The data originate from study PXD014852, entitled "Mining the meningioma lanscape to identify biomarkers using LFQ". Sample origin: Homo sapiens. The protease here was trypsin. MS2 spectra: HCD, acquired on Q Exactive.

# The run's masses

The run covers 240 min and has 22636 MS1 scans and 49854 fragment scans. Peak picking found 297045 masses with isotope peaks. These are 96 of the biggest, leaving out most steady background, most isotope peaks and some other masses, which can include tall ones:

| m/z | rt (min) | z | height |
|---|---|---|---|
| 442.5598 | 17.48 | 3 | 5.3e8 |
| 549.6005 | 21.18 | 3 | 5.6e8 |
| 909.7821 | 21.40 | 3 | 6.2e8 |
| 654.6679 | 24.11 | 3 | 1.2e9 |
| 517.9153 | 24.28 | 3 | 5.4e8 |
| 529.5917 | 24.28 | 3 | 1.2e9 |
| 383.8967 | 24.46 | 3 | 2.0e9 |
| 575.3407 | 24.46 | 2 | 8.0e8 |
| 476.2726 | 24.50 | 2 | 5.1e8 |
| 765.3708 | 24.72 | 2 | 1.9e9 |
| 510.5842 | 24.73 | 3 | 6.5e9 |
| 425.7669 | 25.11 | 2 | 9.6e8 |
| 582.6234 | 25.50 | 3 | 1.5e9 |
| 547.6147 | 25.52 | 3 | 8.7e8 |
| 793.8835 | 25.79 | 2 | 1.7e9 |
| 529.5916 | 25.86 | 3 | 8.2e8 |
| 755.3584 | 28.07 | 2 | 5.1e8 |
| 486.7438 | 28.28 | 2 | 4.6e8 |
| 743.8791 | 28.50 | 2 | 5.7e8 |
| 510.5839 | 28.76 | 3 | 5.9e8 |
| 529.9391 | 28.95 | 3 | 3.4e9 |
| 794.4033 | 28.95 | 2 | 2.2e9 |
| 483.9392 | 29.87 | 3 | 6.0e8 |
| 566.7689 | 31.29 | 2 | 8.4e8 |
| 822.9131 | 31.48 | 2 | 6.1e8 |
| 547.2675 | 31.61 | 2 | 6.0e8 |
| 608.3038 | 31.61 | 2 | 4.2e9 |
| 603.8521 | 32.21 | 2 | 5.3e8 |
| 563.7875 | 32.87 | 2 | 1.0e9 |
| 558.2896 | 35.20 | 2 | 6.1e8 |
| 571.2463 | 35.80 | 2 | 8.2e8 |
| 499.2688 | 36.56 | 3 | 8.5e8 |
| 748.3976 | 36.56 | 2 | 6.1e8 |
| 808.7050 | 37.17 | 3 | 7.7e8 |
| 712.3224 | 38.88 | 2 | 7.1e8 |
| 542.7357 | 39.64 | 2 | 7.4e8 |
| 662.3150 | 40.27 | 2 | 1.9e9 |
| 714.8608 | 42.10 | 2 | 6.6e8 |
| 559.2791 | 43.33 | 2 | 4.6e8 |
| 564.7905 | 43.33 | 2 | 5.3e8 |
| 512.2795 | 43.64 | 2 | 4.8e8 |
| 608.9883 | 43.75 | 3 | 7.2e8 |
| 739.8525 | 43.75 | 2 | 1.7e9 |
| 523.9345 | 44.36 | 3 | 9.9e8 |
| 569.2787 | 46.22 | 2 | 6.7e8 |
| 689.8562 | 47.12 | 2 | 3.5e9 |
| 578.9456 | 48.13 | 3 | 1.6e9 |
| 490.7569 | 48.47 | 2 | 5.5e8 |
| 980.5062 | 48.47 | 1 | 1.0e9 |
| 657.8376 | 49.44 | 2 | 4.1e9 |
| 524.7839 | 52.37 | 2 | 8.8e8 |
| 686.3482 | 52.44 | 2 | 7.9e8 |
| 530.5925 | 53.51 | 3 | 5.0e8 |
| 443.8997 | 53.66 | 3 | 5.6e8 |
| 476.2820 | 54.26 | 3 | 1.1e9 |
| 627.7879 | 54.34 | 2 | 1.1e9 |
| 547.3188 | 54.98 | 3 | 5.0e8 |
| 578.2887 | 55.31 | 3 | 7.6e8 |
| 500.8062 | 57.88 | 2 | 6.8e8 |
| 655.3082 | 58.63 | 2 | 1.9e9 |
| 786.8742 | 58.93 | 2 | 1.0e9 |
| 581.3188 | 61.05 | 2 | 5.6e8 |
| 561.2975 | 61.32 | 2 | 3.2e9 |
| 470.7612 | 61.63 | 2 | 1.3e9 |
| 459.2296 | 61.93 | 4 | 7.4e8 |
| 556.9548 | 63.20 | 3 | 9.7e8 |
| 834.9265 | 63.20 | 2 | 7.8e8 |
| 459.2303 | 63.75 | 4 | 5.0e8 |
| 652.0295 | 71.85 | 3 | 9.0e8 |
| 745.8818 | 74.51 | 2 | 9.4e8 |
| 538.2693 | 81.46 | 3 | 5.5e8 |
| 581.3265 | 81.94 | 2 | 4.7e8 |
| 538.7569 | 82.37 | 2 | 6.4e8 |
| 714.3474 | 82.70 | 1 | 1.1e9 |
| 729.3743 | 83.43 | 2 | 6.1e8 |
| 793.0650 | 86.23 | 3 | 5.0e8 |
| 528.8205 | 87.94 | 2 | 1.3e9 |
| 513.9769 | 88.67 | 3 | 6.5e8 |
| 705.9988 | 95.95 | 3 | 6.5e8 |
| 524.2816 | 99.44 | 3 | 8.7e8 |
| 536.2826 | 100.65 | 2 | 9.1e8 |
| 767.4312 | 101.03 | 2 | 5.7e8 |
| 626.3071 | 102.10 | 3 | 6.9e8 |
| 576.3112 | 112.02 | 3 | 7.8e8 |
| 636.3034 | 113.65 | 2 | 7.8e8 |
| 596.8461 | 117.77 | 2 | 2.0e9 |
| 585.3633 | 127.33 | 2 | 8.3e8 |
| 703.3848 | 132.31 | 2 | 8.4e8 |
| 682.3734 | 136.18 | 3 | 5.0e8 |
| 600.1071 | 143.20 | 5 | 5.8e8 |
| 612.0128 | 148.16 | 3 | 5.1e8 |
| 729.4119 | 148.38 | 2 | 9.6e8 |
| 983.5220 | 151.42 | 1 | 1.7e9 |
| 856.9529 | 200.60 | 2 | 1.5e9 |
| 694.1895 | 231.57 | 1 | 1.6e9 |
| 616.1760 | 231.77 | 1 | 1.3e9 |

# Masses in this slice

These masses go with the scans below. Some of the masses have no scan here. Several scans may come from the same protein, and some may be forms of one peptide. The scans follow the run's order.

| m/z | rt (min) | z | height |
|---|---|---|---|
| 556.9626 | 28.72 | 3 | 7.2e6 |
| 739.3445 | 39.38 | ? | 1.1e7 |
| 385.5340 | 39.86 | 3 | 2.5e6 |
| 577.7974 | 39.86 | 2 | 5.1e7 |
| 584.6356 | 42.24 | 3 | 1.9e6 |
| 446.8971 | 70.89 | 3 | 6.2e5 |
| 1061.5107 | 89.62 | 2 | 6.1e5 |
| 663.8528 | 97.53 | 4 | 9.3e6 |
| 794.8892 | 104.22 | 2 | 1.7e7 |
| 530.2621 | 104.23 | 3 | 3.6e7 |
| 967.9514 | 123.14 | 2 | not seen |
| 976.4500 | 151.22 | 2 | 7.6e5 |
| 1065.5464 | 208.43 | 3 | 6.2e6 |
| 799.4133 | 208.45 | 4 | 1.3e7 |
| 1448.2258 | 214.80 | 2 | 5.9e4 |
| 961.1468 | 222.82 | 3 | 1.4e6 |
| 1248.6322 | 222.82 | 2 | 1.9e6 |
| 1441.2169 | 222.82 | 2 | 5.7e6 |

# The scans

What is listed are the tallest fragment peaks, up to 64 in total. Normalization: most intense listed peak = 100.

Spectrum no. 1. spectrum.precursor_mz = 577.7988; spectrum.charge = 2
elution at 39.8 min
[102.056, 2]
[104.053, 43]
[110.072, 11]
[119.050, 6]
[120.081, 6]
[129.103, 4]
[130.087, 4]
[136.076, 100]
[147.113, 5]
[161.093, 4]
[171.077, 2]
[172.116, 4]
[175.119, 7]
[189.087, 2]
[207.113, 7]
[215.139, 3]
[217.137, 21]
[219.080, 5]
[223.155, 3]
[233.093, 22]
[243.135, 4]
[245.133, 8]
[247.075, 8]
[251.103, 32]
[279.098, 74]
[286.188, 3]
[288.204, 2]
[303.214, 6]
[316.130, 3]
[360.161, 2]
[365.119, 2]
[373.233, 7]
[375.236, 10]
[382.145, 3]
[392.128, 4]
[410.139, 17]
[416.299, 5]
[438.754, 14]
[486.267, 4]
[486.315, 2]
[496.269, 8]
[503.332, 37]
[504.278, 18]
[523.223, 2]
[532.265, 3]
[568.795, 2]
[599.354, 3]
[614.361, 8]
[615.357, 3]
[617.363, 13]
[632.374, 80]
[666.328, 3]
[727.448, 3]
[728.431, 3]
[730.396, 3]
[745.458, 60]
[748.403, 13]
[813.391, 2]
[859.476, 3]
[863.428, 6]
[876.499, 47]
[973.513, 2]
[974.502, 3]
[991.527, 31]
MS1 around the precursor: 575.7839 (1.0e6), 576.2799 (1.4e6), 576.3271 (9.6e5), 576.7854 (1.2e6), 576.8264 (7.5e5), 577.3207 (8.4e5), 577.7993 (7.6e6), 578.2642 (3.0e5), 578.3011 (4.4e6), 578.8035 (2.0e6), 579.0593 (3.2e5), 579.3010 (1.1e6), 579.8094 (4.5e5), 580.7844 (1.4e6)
Proposed peptides:
1. YDMLESIRK (firm, 99%)
Fragment annotation: 147.113 is y1 | 303.214 is y2 | 416.299 is y3 | 503.332 is y4 | 632.374 is y5 | 745.458 is y6 | 373.233 is y6++ | 876.499 is y7 | 438.754 is y7++ | 991.527 is y8 | 496.269 is y8++ | 279.098 is b2 | 410.139 is b3 | 523.223 is b4 | 129.103 is y1-H2O | 130.087 is y1-NH3 | 286.188 is y2-NH3 | 614.361 is y5-H2O | 727.448 is y6-H2O | 728.431 is y6-NH3 | 859.476 is y7-NH3 | 973.513 is y8-H2O | 974.502 is y8-NH3 | 392.128 is b3-H2O | 251.103 is a2 | 382.145 is a3 | 568.795 is precursor-H2O++ | 215.139 is internal-LE-CO | 217.137 is internal-ML-CO | 219.080 is internal-DM-CO | 243.135 is internal-LE | 245.133 is internal-ML | 247.075 is internal-DM | 360.161 is internal-DML | 486.267 is internal-ESIR | 102.056 is imm E | 104.053 is imm M | 136.076 is imm Y

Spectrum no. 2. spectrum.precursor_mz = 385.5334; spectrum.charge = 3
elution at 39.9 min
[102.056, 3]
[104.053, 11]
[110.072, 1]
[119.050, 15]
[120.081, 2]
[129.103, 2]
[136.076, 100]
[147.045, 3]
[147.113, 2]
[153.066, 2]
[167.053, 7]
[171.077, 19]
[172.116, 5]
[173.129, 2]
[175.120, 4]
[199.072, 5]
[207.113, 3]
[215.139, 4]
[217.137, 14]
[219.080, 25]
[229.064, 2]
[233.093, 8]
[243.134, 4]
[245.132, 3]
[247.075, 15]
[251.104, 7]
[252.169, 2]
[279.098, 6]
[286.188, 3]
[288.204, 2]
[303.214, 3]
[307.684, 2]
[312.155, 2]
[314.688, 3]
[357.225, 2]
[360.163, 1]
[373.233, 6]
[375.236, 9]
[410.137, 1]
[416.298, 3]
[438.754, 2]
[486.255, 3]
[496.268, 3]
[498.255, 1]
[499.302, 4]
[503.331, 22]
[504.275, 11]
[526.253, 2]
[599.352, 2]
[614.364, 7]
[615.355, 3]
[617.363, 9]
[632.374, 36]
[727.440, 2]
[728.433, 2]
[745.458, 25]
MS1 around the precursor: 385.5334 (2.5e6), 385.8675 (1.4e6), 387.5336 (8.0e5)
Same neutral mass as scan 1, at another charge and at about the same time. Recurring here: scan 1's y2, y3, y4, y5, y6, y6++, y7++ and y8++.
Proposed peptides:
1. YDMLESIRK (firm, 99%)
Fragment annotation: 147.113 is y1 | 303.214 is y2 | 416.298 is y3 | 503.331 is y4 | 252.169 is y4++ | 632.374 is y5 | 745.458 is y6 | 373.233 is y6++ | 438.754 is y7++ | 496.268 is y8++ | 279.098 is b2 | 410.137 is b3 | 129.103 is y1-H2O | 286.188 is y2-NH3 | 614.364 is y5-H2O | 307.684 is y5-H2O++ | 728.433 is y6-NH3 | 251.104 is a2 | 215.139 is internal-LE-CO | 217.137 is internal-ML-CO | 219.080 is internal-DM-CO | 243.134 is internal-LE | 245.132 is internal-ML | 247.075 is internal-DM | 357.225 is internal-SIR | 102.056 is imm E | 104.053 is imm M | 136.076 is imm Y

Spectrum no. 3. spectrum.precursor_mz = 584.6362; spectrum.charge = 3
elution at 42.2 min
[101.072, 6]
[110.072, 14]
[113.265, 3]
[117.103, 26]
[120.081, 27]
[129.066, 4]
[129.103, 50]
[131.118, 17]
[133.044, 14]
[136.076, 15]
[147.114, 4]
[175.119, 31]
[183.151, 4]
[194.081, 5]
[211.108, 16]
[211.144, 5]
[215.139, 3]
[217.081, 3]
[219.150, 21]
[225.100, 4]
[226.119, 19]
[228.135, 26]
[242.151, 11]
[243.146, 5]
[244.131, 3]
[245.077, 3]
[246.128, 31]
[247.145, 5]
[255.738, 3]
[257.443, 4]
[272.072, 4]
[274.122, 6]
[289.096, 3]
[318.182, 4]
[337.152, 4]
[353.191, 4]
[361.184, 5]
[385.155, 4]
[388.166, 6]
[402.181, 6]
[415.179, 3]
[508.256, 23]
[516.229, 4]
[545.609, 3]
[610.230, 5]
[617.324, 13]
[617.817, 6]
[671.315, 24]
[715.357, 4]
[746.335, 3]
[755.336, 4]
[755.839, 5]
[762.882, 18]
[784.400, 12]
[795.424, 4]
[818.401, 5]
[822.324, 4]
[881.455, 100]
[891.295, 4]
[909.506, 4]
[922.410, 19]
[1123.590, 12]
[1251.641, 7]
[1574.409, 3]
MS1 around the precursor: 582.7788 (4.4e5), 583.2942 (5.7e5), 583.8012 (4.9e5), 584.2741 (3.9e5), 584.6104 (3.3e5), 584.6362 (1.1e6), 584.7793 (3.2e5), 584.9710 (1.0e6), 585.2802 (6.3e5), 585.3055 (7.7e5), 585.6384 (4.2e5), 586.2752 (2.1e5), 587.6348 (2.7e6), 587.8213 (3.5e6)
Proposed peptides:
1. VQC(+57.02)IQNKPLYFADR (firm, 99%)
Fragment annotation: 175.119 is y1 | 361.184 is y3 | 508.256 is y4 | 671.315 is y5 | 784.400 is y6 | 881.455 is y7 | 1123.590 is y9 | 1251.641 is y10 | 762.882 is y12++ | 228.135 is b2 | 388.166 is b3 | 617.324 is y10-H2O++ | 617.817 is y10-NH3++ | 818.401 is y13-NH3++ | 211.108 is b2-NH3 | 183.151 is internal-PL-CO | 211.144 is internal-PL | 242.151 is internal-IQ | 243.146 is internal-NK | 246.128 is internal-C(+57.02)I-CO | 274.122 is internal-C(+57.02)I | 289.096 is internal-QC(+57.02) | 402.181 is internal-QC(+57.02)I | 101.072 is imm Q | 120.081 is imm F | 133.044 is imm C(cam) | 136.076 is imm Y

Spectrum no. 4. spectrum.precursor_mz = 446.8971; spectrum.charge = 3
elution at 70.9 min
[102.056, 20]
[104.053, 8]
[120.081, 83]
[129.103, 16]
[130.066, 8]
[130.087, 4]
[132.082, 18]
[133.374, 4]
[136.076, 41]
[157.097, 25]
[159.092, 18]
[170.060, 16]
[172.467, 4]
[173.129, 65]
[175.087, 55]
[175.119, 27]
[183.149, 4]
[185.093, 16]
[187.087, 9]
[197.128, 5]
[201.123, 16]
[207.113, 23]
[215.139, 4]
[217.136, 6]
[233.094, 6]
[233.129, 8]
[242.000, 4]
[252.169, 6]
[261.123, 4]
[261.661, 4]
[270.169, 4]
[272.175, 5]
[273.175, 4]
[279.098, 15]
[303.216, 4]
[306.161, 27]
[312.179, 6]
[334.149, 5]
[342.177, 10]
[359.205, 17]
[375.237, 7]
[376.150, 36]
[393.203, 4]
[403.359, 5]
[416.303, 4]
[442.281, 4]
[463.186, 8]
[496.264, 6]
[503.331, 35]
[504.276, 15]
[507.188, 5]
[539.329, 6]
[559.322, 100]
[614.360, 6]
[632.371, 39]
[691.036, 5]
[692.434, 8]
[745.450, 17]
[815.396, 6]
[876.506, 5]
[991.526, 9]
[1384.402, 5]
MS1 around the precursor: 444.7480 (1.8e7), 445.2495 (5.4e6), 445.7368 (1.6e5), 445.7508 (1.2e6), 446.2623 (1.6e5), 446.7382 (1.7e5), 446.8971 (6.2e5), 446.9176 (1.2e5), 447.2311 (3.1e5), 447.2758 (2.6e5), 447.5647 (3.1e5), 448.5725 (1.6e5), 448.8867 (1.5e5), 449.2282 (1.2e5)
Relative to scan 1, the neutral mass is about 184.09 Da heavier. Shared peaks include scan 1's y2, y3, y4, y5, y6, y7, y8 and y8++. Shifted by that mass: that scan's b2 to 463.186 (b4 here).
Proposed peptides:
1. SPYDMLESIRK (firm, 99%)
Fragment annotation: 303.216 is y2 | 416.303 is y3 | 503.331 is y4 | 252.169 is y4++ | 632.371 is y5 | 745.450 is y6 | 876.506 is y7 | 991.526 is y8 | 496.264 is y8++ | 185.093 is b2 | 463.186 is b4 | 129.103 is y1-H2O | 130.087 is y1-NH3 | 614.360 is y5-H2O | 157.097 is a2 | 376.150 is internal-PYD | 507.188 is internal-PYDM | 102.056 is imm E | 104.053 is imm M | 136.076 is imm Y

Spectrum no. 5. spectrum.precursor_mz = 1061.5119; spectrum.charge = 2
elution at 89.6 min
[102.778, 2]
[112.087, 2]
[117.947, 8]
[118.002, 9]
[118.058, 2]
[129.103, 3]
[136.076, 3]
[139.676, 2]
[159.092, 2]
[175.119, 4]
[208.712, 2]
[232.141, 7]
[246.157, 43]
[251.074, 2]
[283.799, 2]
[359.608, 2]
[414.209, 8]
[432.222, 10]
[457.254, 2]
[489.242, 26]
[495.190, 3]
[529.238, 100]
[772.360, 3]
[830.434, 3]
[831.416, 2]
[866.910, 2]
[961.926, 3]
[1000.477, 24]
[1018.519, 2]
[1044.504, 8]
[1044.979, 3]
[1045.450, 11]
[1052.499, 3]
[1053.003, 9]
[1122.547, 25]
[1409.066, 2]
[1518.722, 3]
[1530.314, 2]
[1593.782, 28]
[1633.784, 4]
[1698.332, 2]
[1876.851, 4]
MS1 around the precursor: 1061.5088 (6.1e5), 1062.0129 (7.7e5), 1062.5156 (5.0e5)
Proposed peptides:
1. (+57.02)-RAEDGSVIDYELIDQDAR (fair, 70%)
Fragment annotation: 175.119 is y1 | 246.157 is y2 | 489.242 is y4 | 830.434 is y7 | 1122.547 is y9 | 1593.782 is y14 | 414.209 is b3 | 529.238 is b4 | 772.360 is b7 | 1000.477 is b9 | 1633.784 is b14 | 1876.851 is b16 | 1052.499 is precursor-H2O++ | 1053.003 is precursor-NH3++ | 112.087 is imm R-NH3 | 136.076 is imm Y

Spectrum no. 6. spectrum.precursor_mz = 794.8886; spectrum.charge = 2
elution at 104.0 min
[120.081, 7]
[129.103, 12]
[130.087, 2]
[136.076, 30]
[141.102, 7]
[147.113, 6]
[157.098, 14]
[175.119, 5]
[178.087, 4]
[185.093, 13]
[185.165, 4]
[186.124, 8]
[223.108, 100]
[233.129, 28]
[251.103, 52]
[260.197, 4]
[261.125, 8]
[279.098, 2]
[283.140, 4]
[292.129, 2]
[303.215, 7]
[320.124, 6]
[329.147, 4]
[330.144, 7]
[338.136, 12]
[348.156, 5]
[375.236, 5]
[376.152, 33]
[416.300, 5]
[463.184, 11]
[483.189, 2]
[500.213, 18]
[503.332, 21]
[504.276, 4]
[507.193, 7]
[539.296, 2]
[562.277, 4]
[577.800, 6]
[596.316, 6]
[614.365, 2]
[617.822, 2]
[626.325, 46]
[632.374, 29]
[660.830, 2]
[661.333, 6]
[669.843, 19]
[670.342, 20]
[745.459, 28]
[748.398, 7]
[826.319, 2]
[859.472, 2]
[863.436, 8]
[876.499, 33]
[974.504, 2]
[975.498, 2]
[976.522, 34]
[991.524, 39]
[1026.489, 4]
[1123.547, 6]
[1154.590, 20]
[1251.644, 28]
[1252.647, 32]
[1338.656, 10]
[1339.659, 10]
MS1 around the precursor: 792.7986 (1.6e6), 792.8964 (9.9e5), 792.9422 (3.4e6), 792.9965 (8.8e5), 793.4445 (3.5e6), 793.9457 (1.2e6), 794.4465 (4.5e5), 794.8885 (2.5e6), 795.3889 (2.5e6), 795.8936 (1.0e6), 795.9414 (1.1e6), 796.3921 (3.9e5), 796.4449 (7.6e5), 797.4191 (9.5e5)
Compared with scan 4, this peptide measures about 250.09 Da heavier. The peaks in common include scan 4's y2, y3, y4, y5, y6, y7 and y8.
Proposed peptides:
1. SYSPYDMLESIRK (firm, 99%)
Fragment annotation: 147.113 is y1 | 303.215 is y2 | 416.300 is y3 | 503.332 is y4 | 632.374 is y5 | 745.459 is y6 | 876.499 is y7 | 991.524 is y8 | 1154.590 is y9 | 577.800 is y9++ | 1251.644 is y10 | 626.325 is y10++ | 669.843 is y11++ | 251.103 is b2 | 338.136 is b3 | 129.103 is y1-H2O | 130.087 is y1-NH3 | 614.365 is y5-H2O | 859.472 is y7-NH3 | 974.504 is y8-NH3 | 660.830 is y11-H2O++ | 661.333 is y11-NH3++ | 320.124 is b3-H2O | 223.108 is a2 | 157.098 is internal-SP-CO | 185.093 is internal-SP | 233.129 is internal-PY-CO | 261.125 is internal-PY | 279.098 is internal-YD | 330.144 is internal-YSP-H2O | 348.156 is internal-YSP | 376.152 is internal-PYD | 463.184 is internal-SPYD | 507.193 is internal-PYDM | 136.076 is imm Y | 670.342 is y11++ iso1 | 1252.647 is y10 iso1

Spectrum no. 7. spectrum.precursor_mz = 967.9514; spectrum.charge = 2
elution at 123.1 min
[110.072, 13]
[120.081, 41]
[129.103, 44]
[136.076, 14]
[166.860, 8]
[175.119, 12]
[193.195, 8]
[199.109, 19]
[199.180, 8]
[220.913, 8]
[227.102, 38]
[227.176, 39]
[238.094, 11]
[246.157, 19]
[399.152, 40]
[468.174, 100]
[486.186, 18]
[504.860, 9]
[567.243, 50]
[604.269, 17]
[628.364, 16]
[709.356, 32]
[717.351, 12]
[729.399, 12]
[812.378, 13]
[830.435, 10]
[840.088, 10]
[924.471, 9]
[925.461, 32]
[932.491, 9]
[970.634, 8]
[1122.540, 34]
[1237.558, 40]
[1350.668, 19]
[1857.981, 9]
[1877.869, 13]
Proposed peptides:
1. (+26.02)-AEDGSVIDYELIDQDAR (good, 90%)
Fragment annotation: 175.119 is y1 | 246.157 is y2 | 604.269 is y5 | 717.351 is y6 | 830.435 is y7 | 1122.540 is y9 | 1237.558 is y10 | 1350.668 is y11 | 227.102 is b2 | 399.152 is b4 | 486.186 is b5 | 468.174 is b5-H2O | 567.243 is b6-H2O | 199.109 is a2 | 199.180 is internal-LI-CO | 227.176 is internal-LI | 136.076 is imm Y

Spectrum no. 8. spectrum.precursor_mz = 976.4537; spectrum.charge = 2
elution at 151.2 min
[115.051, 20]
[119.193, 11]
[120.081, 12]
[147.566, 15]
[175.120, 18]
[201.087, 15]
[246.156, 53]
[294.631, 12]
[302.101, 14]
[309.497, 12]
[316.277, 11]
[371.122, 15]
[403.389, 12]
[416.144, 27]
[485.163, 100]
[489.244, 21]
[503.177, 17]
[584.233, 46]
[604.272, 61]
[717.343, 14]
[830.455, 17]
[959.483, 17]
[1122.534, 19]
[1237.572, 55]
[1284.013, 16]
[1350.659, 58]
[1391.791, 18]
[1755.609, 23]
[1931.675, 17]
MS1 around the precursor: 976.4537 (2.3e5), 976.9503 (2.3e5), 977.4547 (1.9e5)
Against scan 7, the neutral mass is about 17.00 Da heavier. Recurring here: that scan's y1, y2, y5, y9, y10 and y11.
Proposed peptides:
1. (+43.01)-AEDGSVIDYELIDQDAR (fair, 80%)
Fragment annotation: 175.120 is y1 | 246.156 is y2 | 489.244 is y4 | 604.272 is y5 | 959.483 is y8 | 1122.534 is y9 | 1237.572 is y10 | 1350.659 is y11 | 115.051 is b1 | 416.144 is b4 | 503.177 is b5 | 485.163 is b5-H2O | 584.233 is b6-H2O | 302.101 is internal-EDG

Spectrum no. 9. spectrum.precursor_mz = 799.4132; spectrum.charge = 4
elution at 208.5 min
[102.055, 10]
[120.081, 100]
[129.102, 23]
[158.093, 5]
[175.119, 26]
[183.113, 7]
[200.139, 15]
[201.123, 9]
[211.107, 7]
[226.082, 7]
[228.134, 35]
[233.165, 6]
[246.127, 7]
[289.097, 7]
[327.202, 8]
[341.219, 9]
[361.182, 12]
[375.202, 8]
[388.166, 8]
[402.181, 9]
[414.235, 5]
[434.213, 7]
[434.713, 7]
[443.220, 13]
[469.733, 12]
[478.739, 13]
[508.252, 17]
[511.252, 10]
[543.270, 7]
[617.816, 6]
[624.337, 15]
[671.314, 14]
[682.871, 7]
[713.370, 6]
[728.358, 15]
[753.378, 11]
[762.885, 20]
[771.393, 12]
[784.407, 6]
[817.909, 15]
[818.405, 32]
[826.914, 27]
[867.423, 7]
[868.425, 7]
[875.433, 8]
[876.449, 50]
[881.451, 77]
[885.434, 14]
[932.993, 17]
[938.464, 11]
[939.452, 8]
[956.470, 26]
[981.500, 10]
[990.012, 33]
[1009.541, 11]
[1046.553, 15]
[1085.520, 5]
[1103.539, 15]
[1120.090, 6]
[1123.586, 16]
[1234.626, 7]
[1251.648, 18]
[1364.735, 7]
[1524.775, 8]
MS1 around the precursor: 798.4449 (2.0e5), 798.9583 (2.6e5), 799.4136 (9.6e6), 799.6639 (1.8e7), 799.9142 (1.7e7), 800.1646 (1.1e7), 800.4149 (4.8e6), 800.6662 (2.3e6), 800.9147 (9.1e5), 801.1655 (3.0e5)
Compared with scan 3, this peptide measures about 1442.74 Da heavier. The peaks in common include that scan's y3, y4, y5, y6, y7, y9, y10 and y12++.
Proposed peptides:
1. EVKGDLENAFLNLVQC(+57.02)IQNKPLYFADR (firm, 99%)
Fragment annotation: 175.119 is y1 | 361.182 is y3 | 508.252 is y4 | 671.314 is y5 | 784.407 is y6 | 881.451 is y7 | 1009.541 is y8 | 1123.586 is y9 | 375.202 is y9+++ | 1251.648 is y10 | 1364.735 is y11 | 682.871 is y11++ | 1524.775 is y12 | 762.885 is y12++ | 826.914 is y13++ | 876.449 is y14++ | 932.993 is y15++ | 990.012 is y16++ | 1046.553 is y17++ | 1120.090 is y18++ | 414.235 is b4 | 771.393 is b7 | 885.434 is b8 | 443.220 is b8++ | 956.470 is b9 | 478.739 is b9++ | 1103.539 is b10 | 158.093 is y1-NH3 | 1234.626 is y10-NH3 | 617.816 is y10-NH3++ | 817.909 is y13-H2O++ | 818.405 is y13-NH3++ | 981.500 is y16-NH3++ | 211.107 is b2-H2O | 511.252 is b5-H2O | 624.337 is b6-H2O | 753.378 is b7-H2O | 867.423 is b8-H2O | 434.213 is b8-H2O++ | 938.464 is b9-H2O | 939.452 is b9-NH3 | 469.733 is b9-H2O++ | 1085.520 is b10-H2O | 543.270 is b10-H2O++ | 713.370 is b13-H2O++ | 102.055 is a1 | 201.123 is a2 | 200.139 is internal-LN-CO | 228.134 is internal-LN | 289.097 is internal-QC(+57.02) | 327.202 is internal-NLV | 341.219 is internal-LNL | 388.166 is internal-VQC(+57.02) | 402.181 is internal-QC(+57.02)I | 120.081 is imm F | 434.713 is b8-H2O++ iso1 | 868.425 is b8-H2O iso1

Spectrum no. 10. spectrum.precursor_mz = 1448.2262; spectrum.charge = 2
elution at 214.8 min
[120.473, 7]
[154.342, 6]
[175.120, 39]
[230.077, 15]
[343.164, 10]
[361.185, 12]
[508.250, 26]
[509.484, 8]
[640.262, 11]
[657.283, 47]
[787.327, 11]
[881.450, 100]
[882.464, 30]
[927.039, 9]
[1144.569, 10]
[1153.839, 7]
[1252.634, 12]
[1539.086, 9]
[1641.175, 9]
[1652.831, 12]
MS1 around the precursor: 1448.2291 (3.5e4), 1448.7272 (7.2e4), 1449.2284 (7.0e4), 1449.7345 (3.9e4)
Proposed peptides:
1. (+57.02)-GDLENAFLNLVQC(+57.02)IQNKPLYFADR (speculative, 35%)
Fragment annotation: 175.120 is y1 | 361.185 is y3 | 508.250 is y4 | 881.450 is y7 | 1652.831 is y13 | 230.077 is b2 | 343.164 is b3 | 657.283 is b6 | 1144.569 is b10 | 640.262 is b6-NH3 | 787.327 is b7-NH3

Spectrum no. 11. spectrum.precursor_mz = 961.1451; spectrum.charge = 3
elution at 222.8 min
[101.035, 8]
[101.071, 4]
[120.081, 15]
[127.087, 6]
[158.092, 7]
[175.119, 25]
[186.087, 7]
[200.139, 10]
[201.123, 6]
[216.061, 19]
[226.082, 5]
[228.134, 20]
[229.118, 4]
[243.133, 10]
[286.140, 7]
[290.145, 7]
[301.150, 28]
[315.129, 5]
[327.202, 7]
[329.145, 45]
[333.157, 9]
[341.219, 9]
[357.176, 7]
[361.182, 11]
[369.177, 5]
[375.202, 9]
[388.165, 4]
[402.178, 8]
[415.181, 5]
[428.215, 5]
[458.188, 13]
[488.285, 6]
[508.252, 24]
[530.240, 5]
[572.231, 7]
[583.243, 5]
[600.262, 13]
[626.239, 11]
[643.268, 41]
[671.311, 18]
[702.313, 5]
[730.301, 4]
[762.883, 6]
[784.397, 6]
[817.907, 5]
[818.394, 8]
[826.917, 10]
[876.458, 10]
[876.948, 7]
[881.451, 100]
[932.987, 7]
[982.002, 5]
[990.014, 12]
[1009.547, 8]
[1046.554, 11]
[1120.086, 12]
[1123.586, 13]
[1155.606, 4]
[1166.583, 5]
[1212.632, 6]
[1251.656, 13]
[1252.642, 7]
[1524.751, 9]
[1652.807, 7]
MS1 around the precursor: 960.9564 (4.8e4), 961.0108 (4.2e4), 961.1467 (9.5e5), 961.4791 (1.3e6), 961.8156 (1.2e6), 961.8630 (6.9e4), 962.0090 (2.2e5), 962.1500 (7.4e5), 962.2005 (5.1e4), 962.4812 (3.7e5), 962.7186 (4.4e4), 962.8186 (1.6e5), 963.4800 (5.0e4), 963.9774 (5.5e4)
Relative to scan 9, the neutral mass is about 313.21 Da lighter. Shared peaks include scan 9's y12, y12++, y13++, y14++, y15++, y16++, y17++ and y18++. Moved by the same mass: scan 9's b7 to 458.188 (b4 here), b8 to 572.231 (b5 here), b9 to 643.268 (b6 here).
Proposed peptides:
1. (+43.01)-GDLENAFLNLVQC(+57.02)IQNKPLYFADR (good, 90%)
Fragment annotation: 175.119 is y1 | 290.145 is y2 | 361.182 is y3 | 508.252 is y4 | 671.311 is y5 | 784.397 is y6 | 881.451 is y7 | 1009.547 is y8 | 1123.586 is y9 | 1251.656 is y10 | 1524.751 is y12 | 762.883 is y12++ | 1652.807 is y13 | 826.917 is y13++ | 876.458 is y14++ | 932.987 is y15++ | 990.014 is y16++ | 1046.554 is y17++ | 1120.086 is y18++ | 1155.606 is y19++ | 1212.632 is y20++ | 101.035 is b1 | 216.061 is b2 | 329.145 is b3 | 458.188 is b4 | 572.231 is b5 | 643.268 is b6 | 158.092 is y1-NH3 | 817.907 is y13-H2O++ | 818.394 is y13-NH3++ | 626.239 is b6-NH3 | 301.150 is a3 | 186.087 is internal-NA | 200.139 is internal-LN-CO | 201.123 is internal-DL-CO | 228.134 is internal-LN | 229.118 is internal-DL | 243.133 is internal-LE | 315.129 is internal-ENA | 327.202 is internal-NLV | 333.157 is internal-NAF | 341.219 is internal-LNL | 357.176 is internal-LEN | 375.202 is internal-FLN | 388.165 is internal-VQC(+57.02) | 402.178 is internal-QC(+57.02)I | 428.215 is internal-LENA | 488.285 is internal-FLNL | 530.240 is internal-QC(+57.02)IQ | 101.071 is imm Q | 120.081 is imm F

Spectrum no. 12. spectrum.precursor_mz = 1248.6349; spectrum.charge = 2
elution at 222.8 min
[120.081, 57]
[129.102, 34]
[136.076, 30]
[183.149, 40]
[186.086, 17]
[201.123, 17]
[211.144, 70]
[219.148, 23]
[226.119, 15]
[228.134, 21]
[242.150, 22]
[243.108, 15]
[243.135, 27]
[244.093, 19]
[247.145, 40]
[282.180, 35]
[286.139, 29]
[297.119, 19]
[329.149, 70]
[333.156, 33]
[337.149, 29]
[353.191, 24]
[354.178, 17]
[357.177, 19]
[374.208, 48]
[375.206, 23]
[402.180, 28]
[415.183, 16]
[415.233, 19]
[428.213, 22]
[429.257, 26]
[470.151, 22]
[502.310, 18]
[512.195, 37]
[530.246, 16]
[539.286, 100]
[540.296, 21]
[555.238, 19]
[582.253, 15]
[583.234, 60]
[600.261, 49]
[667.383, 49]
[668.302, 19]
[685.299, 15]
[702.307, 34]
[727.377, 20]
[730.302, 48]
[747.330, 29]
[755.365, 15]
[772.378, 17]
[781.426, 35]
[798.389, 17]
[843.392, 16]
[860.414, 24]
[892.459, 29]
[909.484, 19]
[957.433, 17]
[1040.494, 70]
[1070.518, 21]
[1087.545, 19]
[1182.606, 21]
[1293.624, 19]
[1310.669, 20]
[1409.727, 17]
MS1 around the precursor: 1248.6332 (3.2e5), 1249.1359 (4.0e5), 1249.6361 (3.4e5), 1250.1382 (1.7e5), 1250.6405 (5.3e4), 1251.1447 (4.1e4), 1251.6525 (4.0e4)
Proposed peptides:
1. GDLENAFLNLVQC(+57.02)IQNKPLYF (firm, 99%)
Fragment annotation: 329.149 is y2 | 539.286 is y4 | 667.383 is y5 | 781.426 is y6 | 909.484 is y7 | 1182.606 is y9 | 1310.669 is y10 | 1409.727 is y11 | 286.139 is b3 | 415.183 is b4 | 600.261 is b6 | 747.330 is b7 | 860.414 is b8 | 1087.545 is b10 | 892.459 is y7-NH3 | 1293.624 is y10-NH3 | 512.195 is b5-NH3 | 582.253 is b6-H2O | 583.234 is b6-NH3 | 730.302 is b7-NH3 | 843.392 is b8-NH3 | 957.433 is b9-NH3 | 1070.518 is b10-NH3 | 183.149 is internal-PL-CO | 186.086 is internal-NA | 211.144 is internal-PL | 228.134 is internal-LN | 242.150 is internal-IQ | 243.108 is internal-QN | 243.135 is internal-LE | 244.093 is internal-EN | 333.156 is internal-NAF | 357.177 is internal-LEN | 374.208 is internal-PLY | 375.206 is internal-FLN | 402.180 is internal-QC(+57.02)I | 428.213 is internal-LENA | 120.081 is imm F | 136.076 is imm Y

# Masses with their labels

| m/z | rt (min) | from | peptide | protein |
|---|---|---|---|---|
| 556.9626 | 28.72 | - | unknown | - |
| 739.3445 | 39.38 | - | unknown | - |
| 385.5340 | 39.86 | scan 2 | YDMLESIRK | ANXA2 (or a close relative) |
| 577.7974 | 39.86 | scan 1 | YDMLESIRK | ANXA2 (or a close relative) |
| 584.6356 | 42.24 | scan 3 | VQC(+57.02)IQNKPLYFADR | ANXA2 |
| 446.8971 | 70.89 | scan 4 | SPYDMLESIRK | ANXA2 (or a close relative) |
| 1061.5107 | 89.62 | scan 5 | (+57.02)-RAEDGSVIDYELIDQDAR (uncertain) | ANXA2, if the peptide is right |
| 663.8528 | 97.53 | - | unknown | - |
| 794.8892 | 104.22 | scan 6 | SYSPYDMLESIRK | ANXA2 (or a close relative) |
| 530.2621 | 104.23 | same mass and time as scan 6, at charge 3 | SYSPYDMLESIRK | ANXA2 (or a close relative) |
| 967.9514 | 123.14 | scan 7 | (+26.02)-AEDGSVIDYELIDQDAR | ANXA2 |
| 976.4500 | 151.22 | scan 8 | (+43.01)-AEDGSVIDYELIDQDAR (uncertain) | ANXA2, if the peptide is right |
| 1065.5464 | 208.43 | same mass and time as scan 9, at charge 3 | EVKGDLENAFLNLVQC(+57.02)IQNKPLYFADR | ANXA2 |
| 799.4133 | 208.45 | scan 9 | EVKGDLENAFLNLVQC(+57.02)IQNKPLYFADR | ANXA2 |
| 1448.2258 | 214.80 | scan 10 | (+57.02)-GDLENAFLNLVQC(+57.02)IQNKPLYFADR (only a guess) | ANXA2, if the peptide is right |
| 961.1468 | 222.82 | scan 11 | (+43.01)-GDLENAFLNLVQC(+57.02)IQNKPLYFADR | ANXA2 |
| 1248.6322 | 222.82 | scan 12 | GDLENAFLNLVQC(+57.02)IQNKPLYF | ANXA2 |
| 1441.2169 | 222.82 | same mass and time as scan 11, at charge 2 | (+43.01)-GDLENAFLNLVQC(+57.02)IQNKPLYFADR | ANXA2 |

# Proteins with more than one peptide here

- Scans 1, 2, 3, 4, 6, 7, 9, 11 and 12: 8 peptides of Annexin A2 (ANXA2, P07355). These scans cover residues 180-196 and 234-273 of its 339 residues. 3 of the peptides could also come from a close relative. Scans 5, 8 and 10 may belong here too.